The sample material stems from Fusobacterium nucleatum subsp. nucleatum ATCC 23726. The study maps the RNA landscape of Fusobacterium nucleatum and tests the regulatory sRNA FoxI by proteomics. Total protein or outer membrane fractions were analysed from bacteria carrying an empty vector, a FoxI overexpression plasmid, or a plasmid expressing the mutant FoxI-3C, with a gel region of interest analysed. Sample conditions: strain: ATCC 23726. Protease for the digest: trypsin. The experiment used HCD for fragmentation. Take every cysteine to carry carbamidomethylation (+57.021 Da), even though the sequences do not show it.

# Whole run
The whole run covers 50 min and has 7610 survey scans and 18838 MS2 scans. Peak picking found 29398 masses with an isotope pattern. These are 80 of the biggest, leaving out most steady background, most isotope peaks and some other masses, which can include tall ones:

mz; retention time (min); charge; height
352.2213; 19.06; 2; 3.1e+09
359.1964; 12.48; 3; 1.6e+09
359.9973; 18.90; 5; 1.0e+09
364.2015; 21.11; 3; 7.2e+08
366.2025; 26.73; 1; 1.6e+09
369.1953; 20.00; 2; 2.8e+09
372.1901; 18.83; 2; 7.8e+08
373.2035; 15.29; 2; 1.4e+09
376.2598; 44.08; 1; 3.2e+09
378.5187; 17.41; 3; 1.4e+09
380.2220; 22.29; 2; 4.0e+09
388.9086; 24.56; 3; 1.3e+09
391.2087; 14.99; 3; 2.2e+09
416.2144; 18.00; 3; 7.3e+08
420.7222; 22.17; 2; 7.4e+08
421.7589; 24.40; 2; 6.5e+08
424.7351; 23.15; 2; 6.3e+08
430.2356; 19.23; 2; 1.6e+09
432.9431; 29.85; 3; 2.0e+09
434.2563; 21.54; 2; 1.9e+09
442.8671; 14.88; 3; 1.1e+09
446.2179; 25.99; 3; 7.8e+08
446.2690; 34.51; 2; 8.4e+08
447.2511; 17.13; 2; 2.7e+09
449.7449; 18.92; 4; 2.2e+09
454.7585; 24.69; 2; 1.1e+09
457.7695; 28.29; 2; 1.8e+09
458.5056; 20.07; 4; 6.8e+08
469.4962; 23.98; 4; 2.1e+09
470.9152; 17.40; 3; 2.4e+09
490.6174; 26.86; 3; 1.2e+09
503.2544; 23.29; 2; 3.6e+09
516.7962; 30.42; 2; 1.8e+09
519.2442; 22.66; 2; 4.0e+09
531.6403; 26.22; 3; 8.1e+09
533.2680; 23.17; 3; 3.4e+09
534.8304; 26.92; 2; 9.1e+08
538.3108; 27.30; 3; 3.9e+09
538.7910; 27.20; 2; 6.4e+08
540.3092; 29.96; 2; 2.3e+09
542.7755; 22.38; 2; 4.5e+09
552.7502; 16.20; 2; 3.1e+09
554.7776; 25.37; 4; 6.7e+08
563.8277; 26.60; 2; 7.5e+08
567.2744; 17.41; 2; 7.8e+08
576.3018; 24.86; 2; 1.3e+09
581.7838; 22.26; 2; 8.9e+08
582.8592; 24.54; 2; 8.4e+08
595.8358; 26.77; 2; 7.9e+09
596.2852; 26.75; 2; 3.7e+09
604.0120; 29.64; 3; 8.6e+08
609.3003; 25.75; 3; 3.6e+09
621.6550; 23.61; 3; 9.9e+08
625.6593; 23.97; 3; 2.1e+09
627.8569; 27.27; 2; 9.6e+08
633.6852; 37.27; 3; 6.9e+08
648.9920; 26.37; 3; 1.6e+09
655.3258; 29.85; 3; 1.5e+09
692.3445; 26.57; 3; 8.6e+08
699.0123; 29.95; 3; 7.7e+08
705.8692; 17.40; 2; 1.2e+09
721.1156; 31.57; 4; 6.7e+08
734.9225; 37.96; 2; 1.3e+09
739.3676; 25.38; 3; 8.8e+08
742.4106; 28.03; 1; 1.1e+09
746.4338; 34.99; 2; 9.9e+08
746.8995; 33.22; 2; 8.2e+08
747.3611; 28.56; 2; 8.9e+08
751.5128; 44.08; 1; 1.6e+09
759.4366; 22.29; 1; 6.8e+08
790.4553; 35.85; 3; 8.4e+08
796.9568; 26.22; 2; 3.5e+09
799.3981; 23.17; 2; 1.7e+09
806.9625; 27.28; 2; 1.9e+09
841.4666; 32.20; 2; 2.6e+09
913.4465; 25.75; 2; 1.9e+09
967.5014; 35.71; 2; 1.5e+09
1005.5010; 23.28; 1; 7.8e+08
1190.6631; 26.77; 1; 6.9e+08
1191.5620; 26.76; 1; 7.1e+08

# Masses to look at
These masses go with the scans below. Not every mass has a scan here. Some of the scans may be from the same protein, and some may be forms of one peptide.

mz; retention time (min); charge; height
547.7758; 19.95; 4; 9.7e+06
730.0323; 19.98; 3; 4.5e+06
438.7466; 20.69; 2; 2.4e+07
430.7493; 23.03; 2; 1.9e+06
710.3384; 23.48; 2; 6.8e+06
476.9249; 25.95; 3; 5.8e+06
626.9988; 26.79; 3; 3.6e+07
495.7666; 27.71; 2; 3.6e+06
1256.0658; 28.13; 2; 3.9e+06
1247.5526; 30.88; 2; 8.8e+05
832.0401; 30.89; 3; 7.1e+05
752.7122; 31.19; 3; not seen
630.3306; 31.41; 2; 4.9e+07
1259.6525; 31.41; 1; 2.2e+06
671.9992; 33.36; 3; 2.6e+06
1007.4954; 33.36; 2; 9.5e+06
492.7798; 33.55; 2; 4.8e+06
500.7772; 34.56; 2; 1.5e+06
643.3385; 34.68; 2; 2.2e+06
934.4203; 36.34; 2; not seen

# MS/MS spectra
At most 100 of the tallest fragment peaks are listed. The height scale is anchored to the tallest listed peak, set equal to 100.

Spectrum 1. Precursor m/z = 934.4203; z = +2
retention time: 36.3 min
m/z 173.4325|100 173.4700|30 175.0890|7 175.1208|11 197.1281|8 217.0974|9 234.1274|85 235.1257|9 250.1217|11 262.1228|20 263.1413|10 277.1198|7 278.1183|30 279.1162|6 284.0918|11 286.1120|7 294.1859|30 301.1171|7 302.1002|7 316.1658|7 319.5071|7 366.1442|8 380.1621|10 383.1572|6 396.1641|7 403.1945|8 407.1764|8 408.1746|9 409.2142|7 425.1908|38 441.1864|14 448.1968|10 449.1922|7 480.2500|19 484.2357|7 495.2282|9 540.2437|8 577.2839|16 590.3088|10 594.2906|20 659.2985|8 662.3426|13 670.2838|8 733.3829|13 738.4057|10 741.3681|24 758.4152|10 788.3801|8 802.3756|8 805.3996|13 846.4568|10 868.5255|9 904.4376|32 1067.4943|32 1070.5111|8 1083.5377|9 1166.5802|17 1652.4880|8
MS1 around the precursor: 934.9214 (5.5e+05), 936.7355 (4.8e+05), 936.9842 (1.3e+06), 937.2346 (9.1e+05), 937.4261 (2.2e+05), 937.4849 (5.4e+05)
Matches:
- NFYNYVYYFNADFK: 0.99
Annotated peaks: 294.1859 y2 | 409.2142 y3 | 480.2500 y4 | 594.2906 y5 | 741.3681 y6 | 904.4376 y7 | 1067.4943 y8 | 1166.5802 y9 | 262.1228 b2 | 425.1908 b3 | 407.1764 b3-H2O | 234.1274 a2 | 301.1171 internal NAD | 441.1864 internal YNY

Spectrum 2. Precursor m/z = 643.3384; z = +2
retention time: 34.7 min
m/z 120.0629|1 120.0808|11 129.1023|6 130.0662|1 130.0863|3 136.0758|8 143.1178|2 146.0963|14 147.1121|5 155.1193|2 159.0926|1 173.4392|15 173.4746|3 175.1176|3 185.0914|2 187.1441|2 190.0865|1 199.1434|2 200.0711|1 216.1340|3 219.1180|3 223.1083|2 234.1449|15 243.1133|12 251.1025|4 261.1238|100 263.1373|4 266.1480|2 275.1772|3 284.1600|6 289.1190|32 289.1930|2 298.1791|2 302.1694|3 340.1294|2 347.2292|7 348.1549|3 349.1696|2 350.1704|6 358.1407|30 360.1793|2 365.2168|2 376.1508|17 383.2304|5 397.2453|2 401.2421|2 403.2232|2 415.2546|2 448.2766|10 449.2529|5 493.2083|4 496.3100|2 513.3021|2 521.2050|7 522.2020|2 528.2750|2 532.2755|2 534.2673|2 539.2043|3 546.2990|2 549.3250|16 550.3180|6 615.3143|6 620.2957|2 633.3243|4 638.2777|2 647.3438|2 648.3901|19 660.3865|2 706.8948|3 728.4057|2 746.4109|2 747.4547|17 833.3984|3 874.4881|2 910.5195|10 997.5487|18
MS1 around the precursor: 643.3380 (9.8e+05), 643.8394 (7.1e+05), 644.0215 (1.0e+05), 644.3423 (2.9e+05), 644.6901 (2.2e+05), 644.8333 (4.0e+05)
Matches:
- [+26.0157]-DFSYVVTTISK: 0.85
- something else: 0.15
Annotated peaks: 147.1121 y1 | 234.1449 y2 | 347.2292 y3 | 448.2766 y4 | 549.3250 y5 | 648.3901 y6 | 747.4547 y7 | 910.5195 y8 | 997.5487 y9 | 289.1190 b2 | 376.1508 b3 | 539.2043 b4 | 638.2777 b5 | 129.1023 y1-H2O | 130.0863 y1-NH3 | 216.1340 y2-H2O | 358.1407 b3-H2O | 521.2050 b4-H2O | 261.1238 a2 | 348.1549 a3 | 199.1434 internal VV | 223.1083 internal SY-CO | 251.1025 internal SY | 263.1373 internal YV | 284.1600 internal VTT-H2O | 302.1694 internal VTT | 350.1704 internal SYV | 415.2546 internal VTTI | 120.0808 imm F | 136.0758 imm Y

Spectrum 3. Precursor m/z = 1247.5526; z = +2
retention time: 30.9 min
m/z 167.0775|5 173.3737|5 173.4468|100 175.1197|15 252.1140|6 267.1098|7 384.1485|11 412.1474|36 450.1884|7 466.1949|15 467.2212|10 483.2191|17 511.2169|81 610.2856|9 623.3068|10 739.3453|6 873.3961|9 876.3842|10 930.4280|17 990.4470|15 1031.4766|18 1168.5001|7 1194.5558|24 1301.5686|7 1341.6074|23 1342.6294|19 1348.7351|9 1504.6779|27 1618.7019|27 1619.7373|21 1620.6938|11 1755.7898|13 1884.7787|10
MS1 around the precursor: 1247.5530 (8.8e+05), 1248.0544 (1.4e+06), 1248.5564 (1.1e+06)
Matches:
- [-17.0265]-QGENVVEHNYFYTGSYGVYER: 0.99
Annotated peaks: 175.1197 y1 | 467.2212 y3 | 623.3068 y5 | 873.3961 y7 | 930.4280 y8 | 1031.4766 y9 | 1194.5558 y10 | 1341.6074 y11 | 1504.6779 y12 | 1618.7019 y13 | 1755.7898 y14 | 412.1474 b4 | 511.2169 b5 | 610.2856 b6 | 876.3842 b8 | 990.4470 b9 | 384.1485 a4 | 483.2191 a5 | 267.1098 internal EH

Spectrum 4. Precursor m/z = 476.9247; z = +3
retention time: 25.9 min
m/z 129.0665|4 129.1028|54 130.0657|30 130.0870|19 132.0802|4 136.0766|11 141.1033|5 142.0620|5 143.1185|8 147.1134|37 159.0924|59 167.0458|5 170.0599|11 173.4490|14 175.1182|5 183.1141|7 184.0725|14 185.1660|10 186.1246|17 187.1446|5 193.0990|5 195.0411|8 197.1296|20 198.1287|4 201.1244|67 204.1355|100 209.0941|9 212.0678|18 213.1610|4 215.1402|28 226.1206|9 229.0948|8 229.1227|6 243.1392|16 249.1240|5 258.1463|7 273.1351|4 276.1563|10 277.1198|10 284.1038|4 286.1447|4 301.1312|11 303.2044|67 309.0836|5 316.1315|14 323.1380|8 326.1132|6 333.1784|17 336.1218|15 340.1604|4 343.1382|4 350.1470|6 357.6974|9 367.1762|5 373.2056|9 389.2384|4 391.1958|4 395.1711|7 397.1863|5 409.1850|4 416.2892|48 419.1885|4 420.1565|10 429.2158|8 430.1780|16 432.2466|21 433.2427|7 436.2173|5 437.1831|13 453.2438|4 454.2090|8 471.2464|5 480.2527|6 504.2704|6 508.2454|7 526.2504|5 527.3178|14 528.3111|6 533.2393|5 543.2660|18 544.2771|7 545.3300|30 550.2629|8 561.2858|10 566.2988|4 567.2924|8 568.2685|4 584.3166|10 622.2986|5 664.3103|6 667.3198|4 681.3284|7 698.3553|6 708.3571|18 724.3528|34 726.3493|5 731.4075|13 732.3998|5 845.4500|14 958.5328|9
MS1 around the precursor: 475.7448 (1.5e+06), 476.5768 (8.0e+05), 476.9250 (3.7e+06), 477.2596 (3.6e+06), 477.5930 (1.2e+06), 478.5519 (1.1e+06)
Matches:
- NNNKINWEIVGK: 0.99
Annotated peaks: 147.1134 y1 | 204.1355 y2 | 303.2044 y3 | 416.2892 y4 | 545.3300 y5 | 731.4075 y6 | 845.4500 y7 | 958.5328 y8 | 229.0948 b2 | 343.1382 b3 | 584.3166 b5 | 698.3553 b6 | 129.1028 y1-H2O | 130.0870 y1-NH3 | 186.1246 y2-H2O | 527.3178 y5-H2O | 528.3111 y5-NH3 | 357.6974 y6-NH3++ | 212.0678 b2-NH3 | 326.1132 b3-NH3 | 454.2090 b4-NH3 | 566.2988 b5-H2O | 567.2924 b5-NH3 | 681.3284 b6-NH3 | 471.2464 p-NH3+++ | 429.2158 internal WEI | 159.0924 imm W

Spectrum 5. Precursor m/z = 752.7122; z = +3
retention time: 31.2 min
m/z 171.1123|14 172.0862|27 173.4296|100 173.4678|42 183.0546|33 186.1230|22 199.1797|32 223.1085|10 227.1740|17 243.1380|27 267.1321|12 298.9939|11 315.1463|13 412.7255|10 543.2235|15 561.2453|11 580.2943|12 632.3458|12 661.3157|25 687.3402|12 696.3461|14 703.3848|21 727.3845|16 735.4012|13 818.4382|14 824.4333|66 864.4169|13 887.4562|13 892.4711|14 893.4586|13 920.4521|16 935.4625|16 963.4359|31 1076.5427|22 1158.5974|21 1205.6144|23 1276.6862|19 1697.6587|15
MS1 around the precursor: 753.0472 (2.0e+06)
Matches:
- NKTVEDFEIEVQPGNYFVK: 0.90
Annotated peaks: 727.3845 y6 | 824.4333 y7 | 412.7255 y7++ | 687.3402 b6 | 963.4359 b8 | 1076.5427 b9 | 935.4625 y8-NH3 | 1276.6862 y11-NH3

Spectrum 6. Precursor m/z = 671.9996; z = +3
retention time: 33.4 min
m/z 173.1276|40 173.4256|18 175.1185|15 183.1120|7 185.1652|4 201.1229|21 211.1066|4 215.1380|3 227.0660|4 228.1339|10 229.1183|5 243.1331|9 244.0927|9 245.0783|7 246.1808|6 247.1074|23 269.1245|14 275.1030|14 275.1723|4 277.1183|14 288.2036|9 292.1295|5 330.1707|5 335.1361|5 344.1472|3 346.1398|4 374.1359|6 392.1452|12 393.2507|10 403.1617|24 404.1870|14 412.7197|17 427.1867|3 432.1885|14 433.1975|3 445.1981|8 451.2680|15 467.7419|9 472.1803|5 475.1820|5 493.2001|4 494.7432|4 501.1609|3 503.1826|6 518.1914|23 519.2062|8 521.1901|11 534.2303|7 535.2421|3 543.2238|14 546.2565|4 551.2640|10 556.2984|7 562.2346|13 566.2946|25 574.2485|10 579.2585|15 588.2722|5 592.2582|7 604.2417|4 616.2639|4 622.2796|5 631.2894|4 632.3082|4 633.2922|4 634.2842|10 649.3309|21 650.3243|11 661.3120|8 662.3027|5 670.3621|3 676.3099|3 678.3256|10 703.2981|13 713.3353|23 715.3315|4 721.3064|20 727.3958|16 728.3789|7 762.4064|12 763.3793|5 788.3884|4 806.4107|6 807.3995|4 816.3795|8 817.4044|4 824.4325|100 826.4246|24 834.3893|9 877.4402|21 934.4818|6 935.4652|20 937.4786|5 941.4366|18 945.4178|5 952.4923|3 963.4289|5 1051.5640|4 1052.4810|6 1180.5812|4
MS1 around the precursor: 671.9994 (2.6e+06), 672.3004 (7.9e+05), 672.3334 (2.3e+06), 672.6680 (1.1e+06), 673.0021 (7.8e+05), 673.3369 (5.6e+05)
Compared with scan 5, the neutral mass is about 242.14 Da lighter. The peaks in common include that scan's y7 and y7++. Moved by the same mass: that scan's b6 to 445.1981 (b4 here), b8 to 721.3064 (b6 here), b9 to 834.3893 (b7 here).
Matches:
- TVEDFEIEVQPGNYFVK: 0.99
Annotated peaks: 246.1808 y2 | 393.2507 y3 | 670.3621 y5 | 824.4325 y7 | 412.7197 y7++ | 952.4923 y8 | 1051.5640 y9 | 1180.5812 y10 | 201.1229 b2 | 330.1707 b3 | 445.1981 b4 | 592.2582 b5 | 721.3064 b6 | 834.3893 b7 | 963.4289 b8 | 807.3995 y7-NH3 | 935.4652 y8-NH3 | 183.1120 b2-H2O | 427.1867 b4-H2O | 574.2485 b5-H2O | 703.2981 b6-H2O | 816.3795 b7-H2O | 945.4178 b8-H2O | 173.1276 a2 | 269.1245 internal PGN | 335.1361 internal GNY | 344.1472 internal VED | 374.1359 internal EDF-H2O | 392.1452 internal EDF | 432.1885 internal PGNY | 521.1901 internal EDFE | 579.2585 internal PGNYF | 678.3256 internal PGNYFV

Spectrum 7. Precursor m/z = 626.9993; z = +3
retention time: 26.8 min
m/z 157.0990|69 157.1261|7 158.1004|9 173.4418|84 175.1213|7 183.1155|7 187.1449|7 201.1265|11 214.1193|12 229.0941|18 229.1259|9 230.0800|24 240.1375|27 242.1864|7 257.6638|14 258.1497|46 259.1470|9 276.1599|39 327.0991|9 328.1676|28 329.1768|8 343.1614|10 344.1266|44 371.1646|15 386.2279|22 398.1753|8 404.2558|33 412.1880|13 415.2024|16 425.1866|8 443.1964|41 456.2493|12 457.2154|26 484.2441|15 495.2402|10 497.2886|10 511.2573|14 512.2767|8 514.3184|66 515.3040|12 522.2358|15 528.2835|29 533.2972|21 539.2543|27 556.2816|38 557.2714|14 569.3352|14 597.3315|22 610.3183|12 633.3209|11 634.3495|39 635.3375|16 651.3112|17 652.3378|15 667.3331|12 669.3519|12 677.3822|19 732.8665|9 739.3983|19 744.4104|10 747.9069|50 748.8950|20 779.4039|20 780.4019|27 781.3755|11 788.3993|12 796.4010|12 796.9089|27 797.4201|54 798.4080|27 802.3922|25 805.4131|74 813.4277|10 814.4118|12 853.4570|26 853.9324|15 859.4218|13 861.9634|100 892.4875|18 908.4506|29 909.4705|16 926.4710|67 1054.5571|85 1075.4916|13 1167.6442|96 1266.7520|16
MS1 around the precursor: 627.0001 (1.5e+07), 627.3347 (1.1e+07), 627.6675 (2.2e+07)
Matches:
- GVLDNNVIKEYTEKEK: 0.99
Annotated peaks: 276.1599 y2 | 404.2558 y3 | 533.2972 y4 | 634.3495 y5 | 797.4201 y6 | 926.4710 y7 | 1054.5571 y8 | 1167.6442 y9 | 747.9069 y12++ | 805.4131 y13++ | 861.9634 y14++ | 157.0990 b2 | 258.1497 y2-H2O | 779.4039 y6-H2O | 908.4506 y7-H2O | 739.3983 y12-NH3++ | 796.9089 y13-NH3++ | 853.4570 y14-NH3++ | 242.1864 a3 | 328.1676 internal NNV | 344.1266 internal DNN | 443.1964 internal DNNV | 158.1004 b2 isotope

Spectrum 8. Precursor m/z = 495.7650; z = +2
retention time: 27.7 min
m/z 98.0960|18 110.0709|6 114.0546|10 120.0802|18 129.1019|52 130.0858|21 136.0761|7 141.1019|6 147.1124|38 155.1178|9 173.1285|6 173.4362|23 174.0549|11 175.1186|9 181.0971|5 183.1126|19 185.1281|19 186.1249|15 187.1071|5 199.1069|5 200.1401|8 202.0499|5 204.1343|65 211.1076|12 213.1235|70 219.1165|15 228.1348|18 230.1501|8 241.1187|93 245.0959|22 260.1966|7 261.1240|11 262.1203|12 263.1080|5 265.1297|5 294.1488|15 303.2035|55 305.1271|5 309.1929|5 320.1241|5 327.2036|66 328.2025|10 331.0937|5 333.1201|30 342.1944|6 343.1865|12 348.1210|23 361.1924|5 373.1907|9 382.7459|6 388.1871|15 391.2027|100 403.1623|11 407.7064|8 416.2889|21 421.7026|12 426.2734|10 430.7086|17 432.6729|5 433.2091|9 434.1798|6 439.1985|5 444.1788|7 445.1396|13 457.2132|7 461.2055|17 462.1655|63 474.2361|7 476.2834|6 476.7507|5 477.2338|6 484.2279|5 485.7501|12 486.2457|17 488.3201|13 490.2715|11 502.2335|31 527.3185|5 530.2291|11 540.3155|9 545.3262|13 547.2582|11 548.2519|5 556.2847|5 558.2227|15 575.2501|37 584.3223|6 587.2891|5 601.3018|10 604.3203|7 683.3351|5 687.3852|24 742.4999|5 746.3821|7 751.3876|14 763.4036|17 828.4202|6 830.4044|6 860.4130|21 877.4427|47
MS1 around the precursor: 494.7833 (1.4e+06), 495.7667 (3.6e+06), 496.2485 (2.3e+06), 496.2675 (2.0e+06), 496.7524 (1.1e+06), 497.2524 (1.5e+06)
Against scan 4, this peptide measures about 438.24 Da lighter. The peaks in common include that scan's y1, y2, y3, y4 and y5.
Matches:
- INW[+31.9898]EIVGK: 0.90
Annotated peaks: 147.1124 y1 | 204.1343 y2 | 303.2035 y3 | 416.2889 y4 | 545.3262 y5 | 763.4036 y6 | 877.4427 y7 | 228.1348 b2 | 575.2501 b4 | 129.1019 y1-H2O | 130.0858 y1-NH3 | 186.1249 y2-H2O | 187.1071 y2-NH3 | 527.3185 y5-H2O | 746.3821 y6-NH3 | 860.4130 y7-NH3 | 430.7086 y7-NH3++ | 211.1076 b2-NH3 | 558.2227 b4-NH3 | 200.1401 a2 | 461.2055 internal W[+31.9898]EI | 462.1655 internal NW[+31.9898]E

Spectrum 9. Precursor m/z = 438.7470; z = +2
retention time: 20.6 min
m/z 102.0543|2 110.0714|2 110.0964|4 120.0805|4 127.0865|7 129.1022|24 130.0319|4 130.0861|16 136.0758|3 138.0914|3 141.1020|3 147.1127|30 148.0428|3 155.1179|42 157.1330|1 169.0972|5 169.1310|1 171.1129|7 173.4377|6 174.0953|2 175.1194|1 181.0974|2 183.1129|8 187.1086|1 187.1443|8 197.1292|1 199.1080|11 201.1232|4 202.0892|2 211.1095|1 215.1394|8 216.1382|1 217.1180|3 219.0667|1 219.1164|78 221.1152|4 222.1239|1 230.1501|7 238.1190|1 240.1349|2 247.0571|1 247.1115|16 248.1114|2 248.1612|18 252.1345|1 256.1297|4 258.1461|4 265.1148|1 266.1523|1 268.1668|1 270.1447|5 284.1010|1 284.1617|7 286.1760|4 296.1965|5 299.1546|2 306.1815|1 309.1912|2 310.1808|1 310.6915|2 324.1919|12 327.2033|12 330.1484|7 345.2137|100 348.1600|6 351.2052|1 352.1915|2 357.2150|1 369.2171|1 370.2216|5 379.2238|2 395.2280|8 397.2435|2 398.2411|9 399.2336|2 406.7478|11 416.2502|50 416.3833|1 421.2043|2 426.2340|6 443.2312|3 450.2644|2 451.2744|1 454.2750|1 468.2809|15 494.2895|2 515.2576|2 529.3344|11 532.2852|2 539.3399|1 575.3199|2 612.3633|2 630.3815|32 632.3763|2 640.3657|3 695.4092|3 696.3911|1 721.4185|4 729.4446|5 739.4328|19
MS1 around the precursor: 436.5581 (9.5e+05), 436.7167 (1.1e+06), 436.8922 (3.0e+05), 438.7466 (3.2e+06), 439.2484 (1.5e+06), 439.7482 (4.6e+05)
Matches:
- M[+15.9949]VTIAPTK: 0.99
Annotated peaks: 147.1127 y1 | 248.1612 y2 | 345.2137 y3 | 416.2502 y4 | 529.3344 y5 | 630.3815 y6 | 729.4446 y7 | 247.1115 b2 | 348.1600 b3 | 532.2852 b5 | 129.1022 y1-H2O | 130.0861 y1-NH3 | 230.1501 y2-H2O | 327.2033 y3-H2O | 398.2411 y4-H2O | 183.1129 b2-CH4SO | 284.1617 b3-CH4SO | 330.1484 b3-H2O | 397.2435 b4-CH4SO | 443.2312 b4-H2O | 468.2809 b5-CH4SO | 219.1164 a2 | 406.7478 p-CH4SO++ | 141.1020 internal AP-CO | 169.0972 internal AP | 171.1129 internal PT-CO | 181.0974 internal PT-H2O | 187.1443 internal TI-CO | 197.1292 internal TI-H2O | 199.1080 internal PT | 201.1232 internal VT | 215.1394 internal TI | 252.1345 internal APT-H2O | 268.1668 internal TIA-H2O | 270.1447 internal APT | 286.1760 internal TIA

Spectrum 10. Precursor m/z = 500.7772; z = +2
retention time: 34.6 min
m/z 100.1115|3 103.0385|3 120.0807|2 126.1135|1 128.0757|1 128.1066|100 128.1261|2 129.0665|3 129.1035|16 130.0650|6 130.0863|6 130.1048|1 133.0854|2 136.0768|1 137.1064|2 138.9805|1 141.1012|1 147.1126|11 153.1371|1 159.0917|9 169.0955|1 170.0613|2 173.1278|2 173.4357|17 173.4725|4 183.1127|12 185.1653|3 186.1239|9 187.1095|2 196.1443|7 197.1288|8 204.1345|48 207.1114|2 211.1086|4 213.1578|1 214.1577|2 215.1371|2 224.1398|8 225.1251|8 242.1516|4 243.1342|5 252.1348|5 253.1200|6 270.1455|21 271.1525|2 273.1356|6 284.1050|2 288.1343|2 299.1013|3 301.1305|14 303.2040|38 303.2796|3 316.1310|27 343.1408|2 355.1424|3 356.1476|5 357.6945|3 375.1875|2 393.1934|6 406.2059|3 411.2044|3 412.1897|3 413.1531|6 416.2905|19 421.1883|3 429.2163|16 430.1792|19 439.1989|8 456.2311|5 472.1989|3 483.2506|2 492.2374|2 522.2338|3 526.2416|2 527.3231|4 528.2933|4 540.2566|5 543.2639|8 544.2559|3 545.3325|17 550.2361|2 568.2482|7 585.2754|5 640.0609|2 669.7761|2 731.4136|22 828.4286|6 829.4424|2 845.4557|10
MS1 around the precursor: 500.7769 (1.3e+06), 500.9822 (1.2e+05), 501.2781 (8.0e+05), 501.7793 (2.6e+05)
Against scan 8, this peptide measures about 10.02 Da heavier. The peaks in common include scan 8's y1, y2, y3, y4 and y5. Shifted by that mass: that scan's b4 to 585.2754.
Matches:
- [+42.0106]-INWEIVGK: 0.85
- something else: 0.15
Annotated peaks: 147.1126 y1 | 204.1345 y2 | 303.2040 y3 | 416.2905 y4 | 545.3325 y5 | 731.4136 y6 | 845.4557 y7 | 270.1455 b2 | 456.2311 b3 | 585.2754 b4 | 129.1035 y1-H2O | 130.0863 y1-NH3 | 186.1239 y2-H2O | 187.1095 y2-NH3 | 527.3231 y5-H2O | 357.6945 y6-NH3++ | 828.4286 y7-NH3 | 252.1348 b2-H2O | 253.1200 b2-NH3 | 439.1989 b3-NH3 | 568.2482 b4-NH3 | 128.1066 a1 | 242.1516 a2 | 225.1251 internal EI-H2O | 243.1342 internal EI | 273.1356 internal NW-CO | 288.1343 internal WE-CO | 301.1305 internal NW | 316.1310 internal WE | 411.2044 internal WEI-H2O | 429.2163 internal WEI | 159.0917 imm W | 130.1048 y1-H2O isotope

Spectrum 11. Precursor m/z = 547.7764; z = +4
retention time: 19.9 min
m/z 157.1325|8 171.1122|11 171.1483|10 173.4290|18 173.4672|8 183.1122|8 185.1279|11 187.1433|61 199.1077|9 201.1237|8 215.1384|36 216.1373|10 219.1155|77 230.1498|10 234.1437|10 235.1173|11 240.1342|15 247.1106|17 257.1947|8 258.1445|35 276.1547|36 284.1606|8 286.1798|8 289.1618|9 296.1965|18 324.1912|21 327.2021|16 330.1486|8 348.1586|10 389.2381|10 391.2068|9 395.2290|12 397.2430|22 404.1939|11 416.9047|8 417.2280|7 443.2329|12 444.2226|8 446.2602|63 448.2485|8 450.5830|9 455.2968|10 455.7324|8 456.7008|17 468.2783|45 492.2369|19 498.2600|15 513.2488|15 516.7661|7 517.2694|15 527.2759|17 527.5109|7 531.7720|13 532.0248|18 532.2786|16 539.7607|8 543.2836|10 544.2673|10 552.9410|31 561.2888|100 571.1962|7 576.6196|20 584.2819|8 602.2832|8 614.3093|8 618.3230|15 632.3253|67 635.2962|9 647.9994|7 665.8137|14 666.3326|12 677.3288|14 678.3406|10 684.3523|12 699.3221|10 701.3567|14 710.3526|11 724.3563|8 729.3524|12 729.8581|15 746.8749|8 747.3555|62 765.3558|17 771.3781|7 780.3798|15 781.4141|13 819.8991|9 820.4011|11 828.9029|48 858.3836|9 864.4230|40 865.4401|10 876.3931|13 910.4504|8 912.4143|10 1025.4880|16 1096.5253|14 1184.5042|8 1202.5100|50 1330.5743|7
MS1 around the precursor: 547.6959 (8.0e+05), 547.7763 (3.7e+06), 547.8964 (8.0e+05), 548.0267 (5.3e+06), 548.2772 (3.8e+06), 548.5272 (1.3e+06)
Relative to scan 9, the neutral mass is about 1311.60 Da heavier. The peaks in common include scan 9's b2, b3 and b5.
Matches:
- M[+15.9949]VTIAPTKKPNDEDAN[+0.9840]GIEK: 0.99
Annotated peaks: 276.1547 y2 | 389.2381 y3 | 446.2602 y4 | 561.2888 y5 | 632.3253 y6 | 747.3555 y7 | 876.3931 y8 | 1202.5100 y11 | 665.8137 y12++ | 729.8581 y13++ | 780.3798 y14++ | 828.9029 y15++ | 552.9410 y15+++ | 864.4230 y16++ | 576.6196 y16+++ | 614.3093 y17+++ | 647.9994 y18+++ | 247.1106 b2 | 348.1586 b3 | 532.2786 b5 | 258.1445 y2-H2O | 544.2673 y5-NH3 | 858.3836 y8-H2O | 1184.5042 y11-H2O | 771.3781 y14-H2O++ | 819.8991 y15-H2O++ | 820.4011 y15-NH3++ | 183.1122 b2-CH4SO | 284.1606 b3-CH4SO | 330.1486 b3-H2O | 397.2430 b4-CH4SO | 443.2329 b4-H2O | 468.2783 b5-CH4SO | 219.1155 a2 | 531.7720 p-CH4SO++++ | 157.1325 internal IA-CO | 171.1122 internal GI | 185.1279 internal IA | 187.1433 internal TI-CO | 199.1077 internal PT | 201.1237 internal VT | 215.1384 internal TI | 230.1498 internal TK | 257.1947 internal KK | 327.2021 internal PTK | 455.2968 internal PTKK | 571.1962 internal PNDED | 532.0248 p-CH4SO++++ isotope

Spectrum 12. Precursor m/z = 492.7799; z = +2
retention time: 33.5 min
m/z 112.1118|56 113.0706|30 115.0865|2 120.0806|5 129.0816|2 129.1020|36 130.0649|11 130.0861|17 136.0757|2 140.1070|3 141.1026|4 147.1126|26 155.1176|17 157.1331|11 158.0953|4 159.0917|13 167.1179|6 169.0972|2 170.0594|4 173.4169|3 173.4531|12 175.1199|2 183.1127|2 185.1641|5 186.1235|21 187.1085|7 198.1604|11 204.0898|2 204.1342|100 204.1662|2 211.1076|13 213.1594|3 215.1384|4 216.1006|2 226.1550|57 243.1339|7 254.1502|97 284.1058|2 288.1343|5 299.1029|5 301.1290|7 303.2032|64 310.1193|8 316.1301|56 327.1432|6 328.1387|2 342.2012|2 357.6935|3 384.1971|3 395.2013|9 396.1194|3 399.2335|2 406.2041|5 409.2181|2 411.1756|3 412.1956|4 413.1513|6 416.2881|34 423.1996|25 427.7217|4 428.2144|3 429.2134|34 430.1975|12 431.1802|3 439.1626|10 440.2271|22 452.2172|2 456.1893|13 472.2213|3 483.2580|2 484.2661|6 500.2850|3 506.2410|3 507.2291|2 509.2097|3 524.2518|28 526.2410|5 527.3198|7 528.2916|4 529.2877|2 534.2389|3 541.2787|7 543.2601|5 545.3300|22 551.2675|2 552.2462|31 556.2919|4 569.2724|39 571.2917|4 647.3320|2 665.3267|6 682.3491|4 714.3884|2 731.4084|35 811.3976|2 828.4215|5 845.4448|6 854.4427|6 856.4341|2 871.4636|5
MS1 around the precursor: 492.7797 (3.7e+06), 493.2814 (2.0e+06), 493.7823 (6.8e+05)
Compared with scan 8, this peptide measures about 5.97 Da lighter. Recurring here: scan 8's y1, y2, y3, y4 and y5. Shifted by that mass: that scan's b4 to 569.2724.
Matches:
- [+26.0157]-INWEIVGK: 0.90
Annotated peaks: 147.1126 y1 | 204.1342 y2 | 303.2032 y3 | 416.2881 y4 | 545.3300 y5 | 731.4084 y6 | 845.4448 y7 | 140.1070 b1 | 254.1502 b2 | 440.2271 b3 | 569.2724 b4 | 682.3491 b5 | 129.1020 y1-H2O | 130.0861 y1-NH3 | 186.1235 y2-H2O | 187.1085 y2-NH3 | 527.3198 y5-H2O | 714.3884 y6-NH3 | 357.6935 y6-NH3++ | 828.4215 y7-NH3 | 423.1996 b3-NH3 | 552.2462 b4-NH3 | 665.3267 b5-NH3 | 112.1118 a1 | 226.1550 a2 | 541.2787 a4 | 484.2661 p-NH3++ | 185.1641 internal IV-CO | 213.1594 internal IV | 215.1384 internal EI-CO | 243.1339 internal EI | 288.1343 internal WE-CO | 301.1290 internal NW | 316.1301 internal WE | 342.2012 internal EIV | 429.2134 internal WEI | 543.2601 internal NWEI | 159.0917 imm W

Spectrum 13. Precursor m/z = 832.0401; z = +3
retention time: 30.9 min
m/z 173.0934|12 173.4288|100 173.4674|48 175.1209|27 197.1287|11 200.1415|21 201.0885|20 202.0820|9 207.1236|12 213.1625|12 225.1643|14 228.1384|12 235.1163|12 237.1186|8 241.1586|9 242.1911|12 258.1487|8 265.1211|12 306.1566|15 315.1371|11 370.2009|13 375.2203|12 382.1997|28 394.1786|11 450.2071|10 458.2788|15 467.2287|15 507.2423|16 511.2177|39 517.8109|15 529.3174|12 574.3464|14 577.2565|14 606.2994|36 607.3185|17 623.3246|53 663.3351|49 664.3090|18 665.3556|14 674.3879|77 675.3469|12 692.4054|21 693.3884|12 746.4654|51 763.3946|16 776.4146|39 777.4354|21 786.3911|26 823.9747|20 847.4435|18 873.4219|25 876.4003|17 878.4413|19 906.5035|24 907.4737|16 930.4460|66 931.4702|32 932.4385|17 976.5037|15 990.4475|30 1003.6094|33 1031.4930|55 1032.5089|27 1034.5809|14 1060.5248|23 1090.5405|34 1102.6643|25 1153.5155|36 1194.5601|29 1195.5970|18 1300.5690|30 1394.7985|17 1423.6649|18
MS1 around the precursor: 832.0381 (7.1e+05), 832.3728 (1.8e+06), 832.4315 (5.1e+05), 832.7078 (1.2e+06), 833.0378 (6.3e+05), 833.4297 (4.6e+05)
The same neutral mass as scan 3, in a different charge state and at about the same time. Recurring here: that scan's b5, b8, b9, y1, y3, y8, y9 and y10.
Matches:
- [-17.0265]-QGENVVEHNYFYTGSYGVYER: 0.99
Annotated peaks: 175.1209 y1 | 467.2287 y3 | 623.3246 y5 | 786.3911 y6 | 873.4219 y7 | 930.4460 y8 | 1031.4930 y9 | 1194.5601 y10 | 511.2177 b5 | 876.4003 b8 | 990.4475 b9 | 1153.5155 b10 | 577.2565 b10++ | 1300.5690 b11 | 450.2071 y3-NH3 | 606.2994 y5-NH3 | 507.2423 y9-H2O++

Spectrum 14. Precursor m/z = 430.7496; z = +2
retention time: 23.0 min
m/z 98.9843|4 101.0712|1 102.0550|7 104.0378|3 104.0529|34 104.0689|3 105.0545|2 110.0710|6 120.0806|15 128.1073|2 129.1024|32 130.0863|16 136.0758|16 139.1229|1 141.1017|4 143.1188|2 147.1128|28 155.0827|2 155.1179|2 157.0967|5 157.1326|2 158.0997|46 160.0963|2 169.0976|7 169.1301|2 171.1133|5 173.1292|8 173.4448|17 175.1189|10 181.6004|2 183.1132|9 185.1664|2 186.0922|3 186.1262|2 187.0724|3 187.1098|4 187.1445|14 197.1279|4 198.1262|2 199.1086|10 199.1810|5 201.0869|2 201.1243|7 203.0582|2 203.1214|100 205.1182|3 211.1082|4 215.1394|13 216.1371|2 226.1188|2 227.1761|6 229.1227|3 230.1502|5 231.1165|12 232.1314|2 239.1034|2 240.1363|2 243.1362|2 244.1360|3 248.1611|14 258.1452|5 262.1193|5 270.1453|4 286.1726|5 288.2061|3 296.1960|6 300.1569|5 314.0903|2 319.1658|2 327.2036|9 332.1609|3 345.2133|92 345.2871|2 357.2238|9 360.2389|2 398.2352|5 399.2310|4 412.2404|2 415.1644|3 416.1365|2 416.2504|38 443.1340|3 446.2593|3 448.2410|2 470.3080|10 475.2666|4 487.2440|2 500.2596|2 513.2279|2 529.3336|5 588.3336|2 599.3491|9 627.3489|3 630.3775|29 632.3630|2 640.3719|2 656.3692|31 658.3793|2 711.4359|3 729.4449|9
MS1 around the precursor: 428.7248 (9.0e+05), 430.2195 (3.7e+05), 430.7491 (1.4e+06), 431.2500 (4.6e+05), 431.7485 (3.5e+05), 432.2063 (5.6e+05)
Relative to scan 9, this peptide measures about 15.99 Da lighter. Recurring here: scan 9's y1, y2, y3, y4, y5, y6 and y7. Moved by the same mass: that scan's b2 to 231.1165, b3 to 332.1609.
Matches:
- MVTIAPTK: 0.99
Annotated peaks: 147.1128 y1 | 248.1611 y2 | 345.2133 y3 | 416.2504 y4 | 529.3336 y5 | 630.3775 y6 | 729.4449 y7 | 231.1165 b2 | 332.1609 b3 | 129.1024 y1-H2O | 130.0863 y1-NH3 | 230.1502 y2-H2O | 327.2036 y3-H2O | 398.2352 y4-H2O | 711.4359 y7-H2O | 203.1214 a2 | 141.1017 internal AP-CO | 169.0976 internal AP | 171.1133 internal PT-CO | 173.1292 internal VT-CO | 183.1132 internal VT-H2O | 187.1445 internal TI-CO | 197.1279 internal TI-H2O | 199.1086 internal PT | 201.1243 internal VT | 215.1394 internal TI | 270.1453 internal APT | 104.0529 imm M | 105.0545 imm M isotope

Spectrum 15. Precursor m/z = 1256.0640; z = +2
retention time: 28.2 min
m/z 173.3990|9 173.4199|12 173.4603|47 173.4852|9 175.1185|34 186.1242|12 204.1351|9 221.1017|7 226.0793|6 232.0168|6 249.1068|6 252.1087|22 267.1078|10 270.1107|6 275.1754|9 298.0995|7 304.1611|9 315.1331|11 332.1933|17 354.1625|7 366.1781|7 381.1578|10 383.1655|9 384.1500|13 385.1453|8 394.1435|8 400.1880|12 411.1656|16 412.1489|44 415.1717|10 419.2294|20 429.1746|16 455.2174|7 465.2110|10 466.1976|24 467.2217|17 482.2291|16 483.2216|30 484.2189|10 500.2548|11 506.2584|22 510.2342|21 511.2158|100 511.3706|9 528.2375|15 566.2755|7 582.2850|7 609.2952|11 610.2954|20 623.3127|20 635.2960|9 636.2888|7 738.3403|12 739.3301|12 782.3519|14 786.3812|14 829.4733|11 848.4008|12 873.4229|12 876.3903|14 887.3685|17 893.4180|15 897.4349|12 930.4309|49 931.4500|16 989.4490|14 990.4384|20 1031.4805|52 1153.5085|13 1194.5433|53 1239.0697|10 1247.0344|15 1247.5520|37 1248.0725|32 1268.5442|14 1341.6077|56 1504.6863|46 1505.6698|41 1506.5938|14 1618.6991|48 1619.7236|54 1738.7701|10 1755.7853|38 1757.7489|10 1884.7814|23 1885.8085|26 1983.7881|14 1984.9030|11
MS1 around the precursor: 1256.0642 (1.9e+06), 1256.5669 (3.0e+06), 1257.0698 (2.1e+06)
Compared with scan 13, the neutral mass is about 17.01 Da heavier. Shared peaks include that scan's y1, y3, y5, y6, y7, y8, y9 and y10. Moved by the same mass: that scan's b5 to 528.2375, b8 to 893.4180.
Matches:
- QGENVVEHNYFYTGSYGVYER: 0.99
Annotated peaks: 175.1185 y1 | 304.1611 y2 | 467.2217 y3 | 623.3127 y5 | 786.3812 y6 | 873.4229 y7 | 930.4309 y8 | 1031.4805 y9 | 1194.5433 y10 | 1341.6077 y11 | 1504.6863 y12 | 1618.6991 y13 | 1755.7853 y14 | 1884.7814 y15 | 315.1331 b3 | 429.1746 b4 | 528.2375 b5 | 893.4180 b8 | 1738.7701 y14-NH3 | 298.0995 b3-NH3 | 411.1656 b4-H2O | 412.1489 b4-NH3 | 510.2342 b5-H2O | 511.2158 b5-NH3 | 609.2952 b6-H2O | 738.3403 b7-H2O | 739.3301 b7-NH3 | 876.3903 b8-NH3 | 989.4490 b9-H2O | 990.4384 b9-NH3 | 1153.5085 b10-NH3 | 782.3519 b13-H2O++ | 1247.0344 p-H2O++ | 1247.5520 p-NH3++ | 252.1087 internal HN | 267.1078 internal EH | 366.1781 internal VEH | 415.1717 internal HNY | 483.2216 internal YGVY

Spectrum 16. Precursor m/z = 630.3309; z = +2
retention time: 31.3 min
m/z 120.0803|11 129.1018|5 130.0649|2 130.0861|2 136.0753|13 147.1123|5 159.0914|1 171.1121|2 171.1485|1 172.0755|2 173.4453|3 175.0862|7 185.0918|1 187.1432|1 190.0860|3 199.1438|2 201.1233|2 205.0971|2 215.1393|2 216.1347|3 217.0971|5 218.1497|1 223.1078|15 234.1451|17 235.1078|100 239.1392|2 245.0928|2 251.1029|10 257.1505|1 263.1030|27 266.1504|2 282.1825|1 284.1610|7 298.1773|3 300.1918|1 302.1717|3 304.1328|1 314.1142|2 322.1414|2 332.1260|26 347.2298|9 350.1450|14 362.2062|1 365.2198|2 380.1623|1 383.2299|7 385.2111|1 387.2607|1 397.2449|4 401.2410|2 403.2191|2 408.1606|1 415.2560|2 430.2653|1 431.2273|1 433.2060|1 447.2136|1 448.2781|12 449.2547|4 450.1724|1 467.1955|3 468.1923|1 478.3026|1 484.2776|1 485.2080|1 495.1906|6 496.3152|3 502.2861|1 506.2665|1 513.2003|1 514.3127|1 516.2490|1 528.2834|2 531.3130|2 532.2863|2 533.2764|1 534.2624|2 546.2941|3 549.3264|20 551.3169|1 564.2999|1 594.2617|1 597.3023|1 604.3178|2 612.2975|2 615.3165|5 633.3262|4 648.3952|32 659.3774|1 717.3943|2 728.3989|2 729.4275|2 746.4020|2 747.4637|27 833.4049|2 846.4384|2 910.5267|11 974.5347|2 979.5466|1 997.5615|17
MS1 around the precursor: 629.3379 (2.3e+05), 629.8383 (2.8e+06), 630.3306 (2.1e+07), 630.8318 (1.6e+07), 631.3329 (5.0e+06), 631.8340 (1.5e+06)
Against scan 2, this peptide measures about 26.01 Da lighter. Shared peaks include that scan's y2, y3, y4, y5, y6, y7, y8 and y9. Moved by the same mass: that scan's b2 to 263.1030, b4 to 513.2003.
Matches:
- DFSYVVTTISK: 0.99
Annotated peaks: 147.1123 y1 | 234.1451 y2 | 347.2298 y3 | 448.2781 y4 | 549.3264 y5 | 648.3952 y6 | 747.4637 y7 | 910.5267 y8 | 997.5615 y9 | 263.1030 b2 | 513.2003 b4 | 129.1018 y1-H2O | 130.0861 y1-NH3 | 216.1347 y2-H2O | 430.2653 y4-H2O | 531.3130 y5-H2O | 979.5466 y9-H2O | 564.2999 y10-NH3++ | 245.0928 b2-H2O | 332.1260 b3-H2O | 495.1906 b4-H2O | 594.2617 b5-H2O | 235.1078 a2 | 322.1414 a3 | 485.2080 a4 | 171.1485 internal VV-CO | 187.1432 internal TI-CO | 199.1438 internal VV | 201.1233 internal VT | 215.1393 internal TI | 223.1078 internal SY-CO | 251.1029 internal SY | 282.1825 internal VVT-H2O | 284.1610 internal VTT-H2O | 300.1918 internal VVT | 302.1717 internal VTT | 362.2062 internal YVV | 401.2410 internal VVTT | 403.2191 internal TTIS | 415.2560 internal VTTI | 120.0803 imm F | 136.0753 imm Y

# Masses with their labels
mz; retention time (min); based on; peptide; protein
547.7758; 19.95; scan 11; M[+15.9949]VTIAPTKKPNDEDAN[+0.9840]GIEK; YARHG domain-containing protein (D5RDF3)
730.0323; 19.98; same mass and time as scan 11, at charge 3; M[+15.9949]VTIAPTKKPNDEDAN[+0.9840]GIEK; YARHG domain-containing protein (D5RDF3)
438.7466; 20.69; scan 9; M[+15.9949]VTIAPTK; YARHG domain-containing protein (D5RDF3)
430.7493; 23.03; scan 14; MVTIAPTK; YARHG domain-containing protein (D5RDF3)
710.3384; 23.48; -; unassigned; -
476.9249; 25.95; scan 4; NNNKINWEIVGK; YARHG domain-containing protein (D5RDF3)
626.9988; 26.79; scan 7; GVLDNNVIKEYTEKEK; YARHG domain-containing protein (D5RDF3)
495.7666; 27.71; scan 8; INW[+31.9898]EIVGK; YARHG domain-containing protein (D5RDF3)
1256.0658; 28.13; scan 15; QGENVVEHNYFYTGSYGVYER; YARHG domain-containing protein (D5RDF3)
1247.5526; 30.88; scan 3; [-17.0265]-QGENVVEHNYFYTGSYGVYER; YARHG domain-containing protein (D5RDF3)
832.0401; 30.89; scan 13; [-17.0265]-QGENVVEHNYFYTGSYGVYER; YARHG domain-containing protein (D5RDF3)
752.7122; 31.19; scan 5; NKTVEDFEIEVQPGNYFVK; YARHG domain-containing protein (D5RDF3)
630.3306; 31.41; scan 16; DFSYVVTTISK; YARHG domain-containing protein (D5RDF3)
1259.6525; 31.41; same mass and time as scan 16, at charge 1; DFSYVVTTISK; YARHG domain-containing protein (D5RDF3)
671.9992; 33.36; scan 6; TVEDFEIEVQPGNYFVK; YARHG domain-containing protein (D5RDF3)
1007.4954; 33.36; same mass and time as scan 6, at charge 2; TVEDFEIEVQPGNYFVK; YARHG domain-containing protein (D5RDF3)
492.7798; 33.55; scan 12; [+26.0157]-INWEIVGK; YARHG domain-containing protein (D5RDF3)
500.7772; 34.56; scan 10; [+42.0106]-INWEIVGK; YARHG domain-containing protein (D5RDF3)
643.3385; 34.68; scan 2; [+26.0157]-DFSYVVTTISK; YARHG domain-containing protein (D5RDF3)
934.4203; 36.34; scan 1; NFYNYVYYFNADFK; YARHG domain-containing protein (D5RDF3)

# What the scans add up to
- Scans 1, 2, 3, 4, 5, 6, 7, 8, 9, 10, 11, 12, 13, 14, 15 and 16: 10 peptides of YARHG domain-containing protein (HMPREF0397_1238, D5RDF3). These scans cover residues 130-191, 194-212, 220-231 and 234-253 of its 395 residues.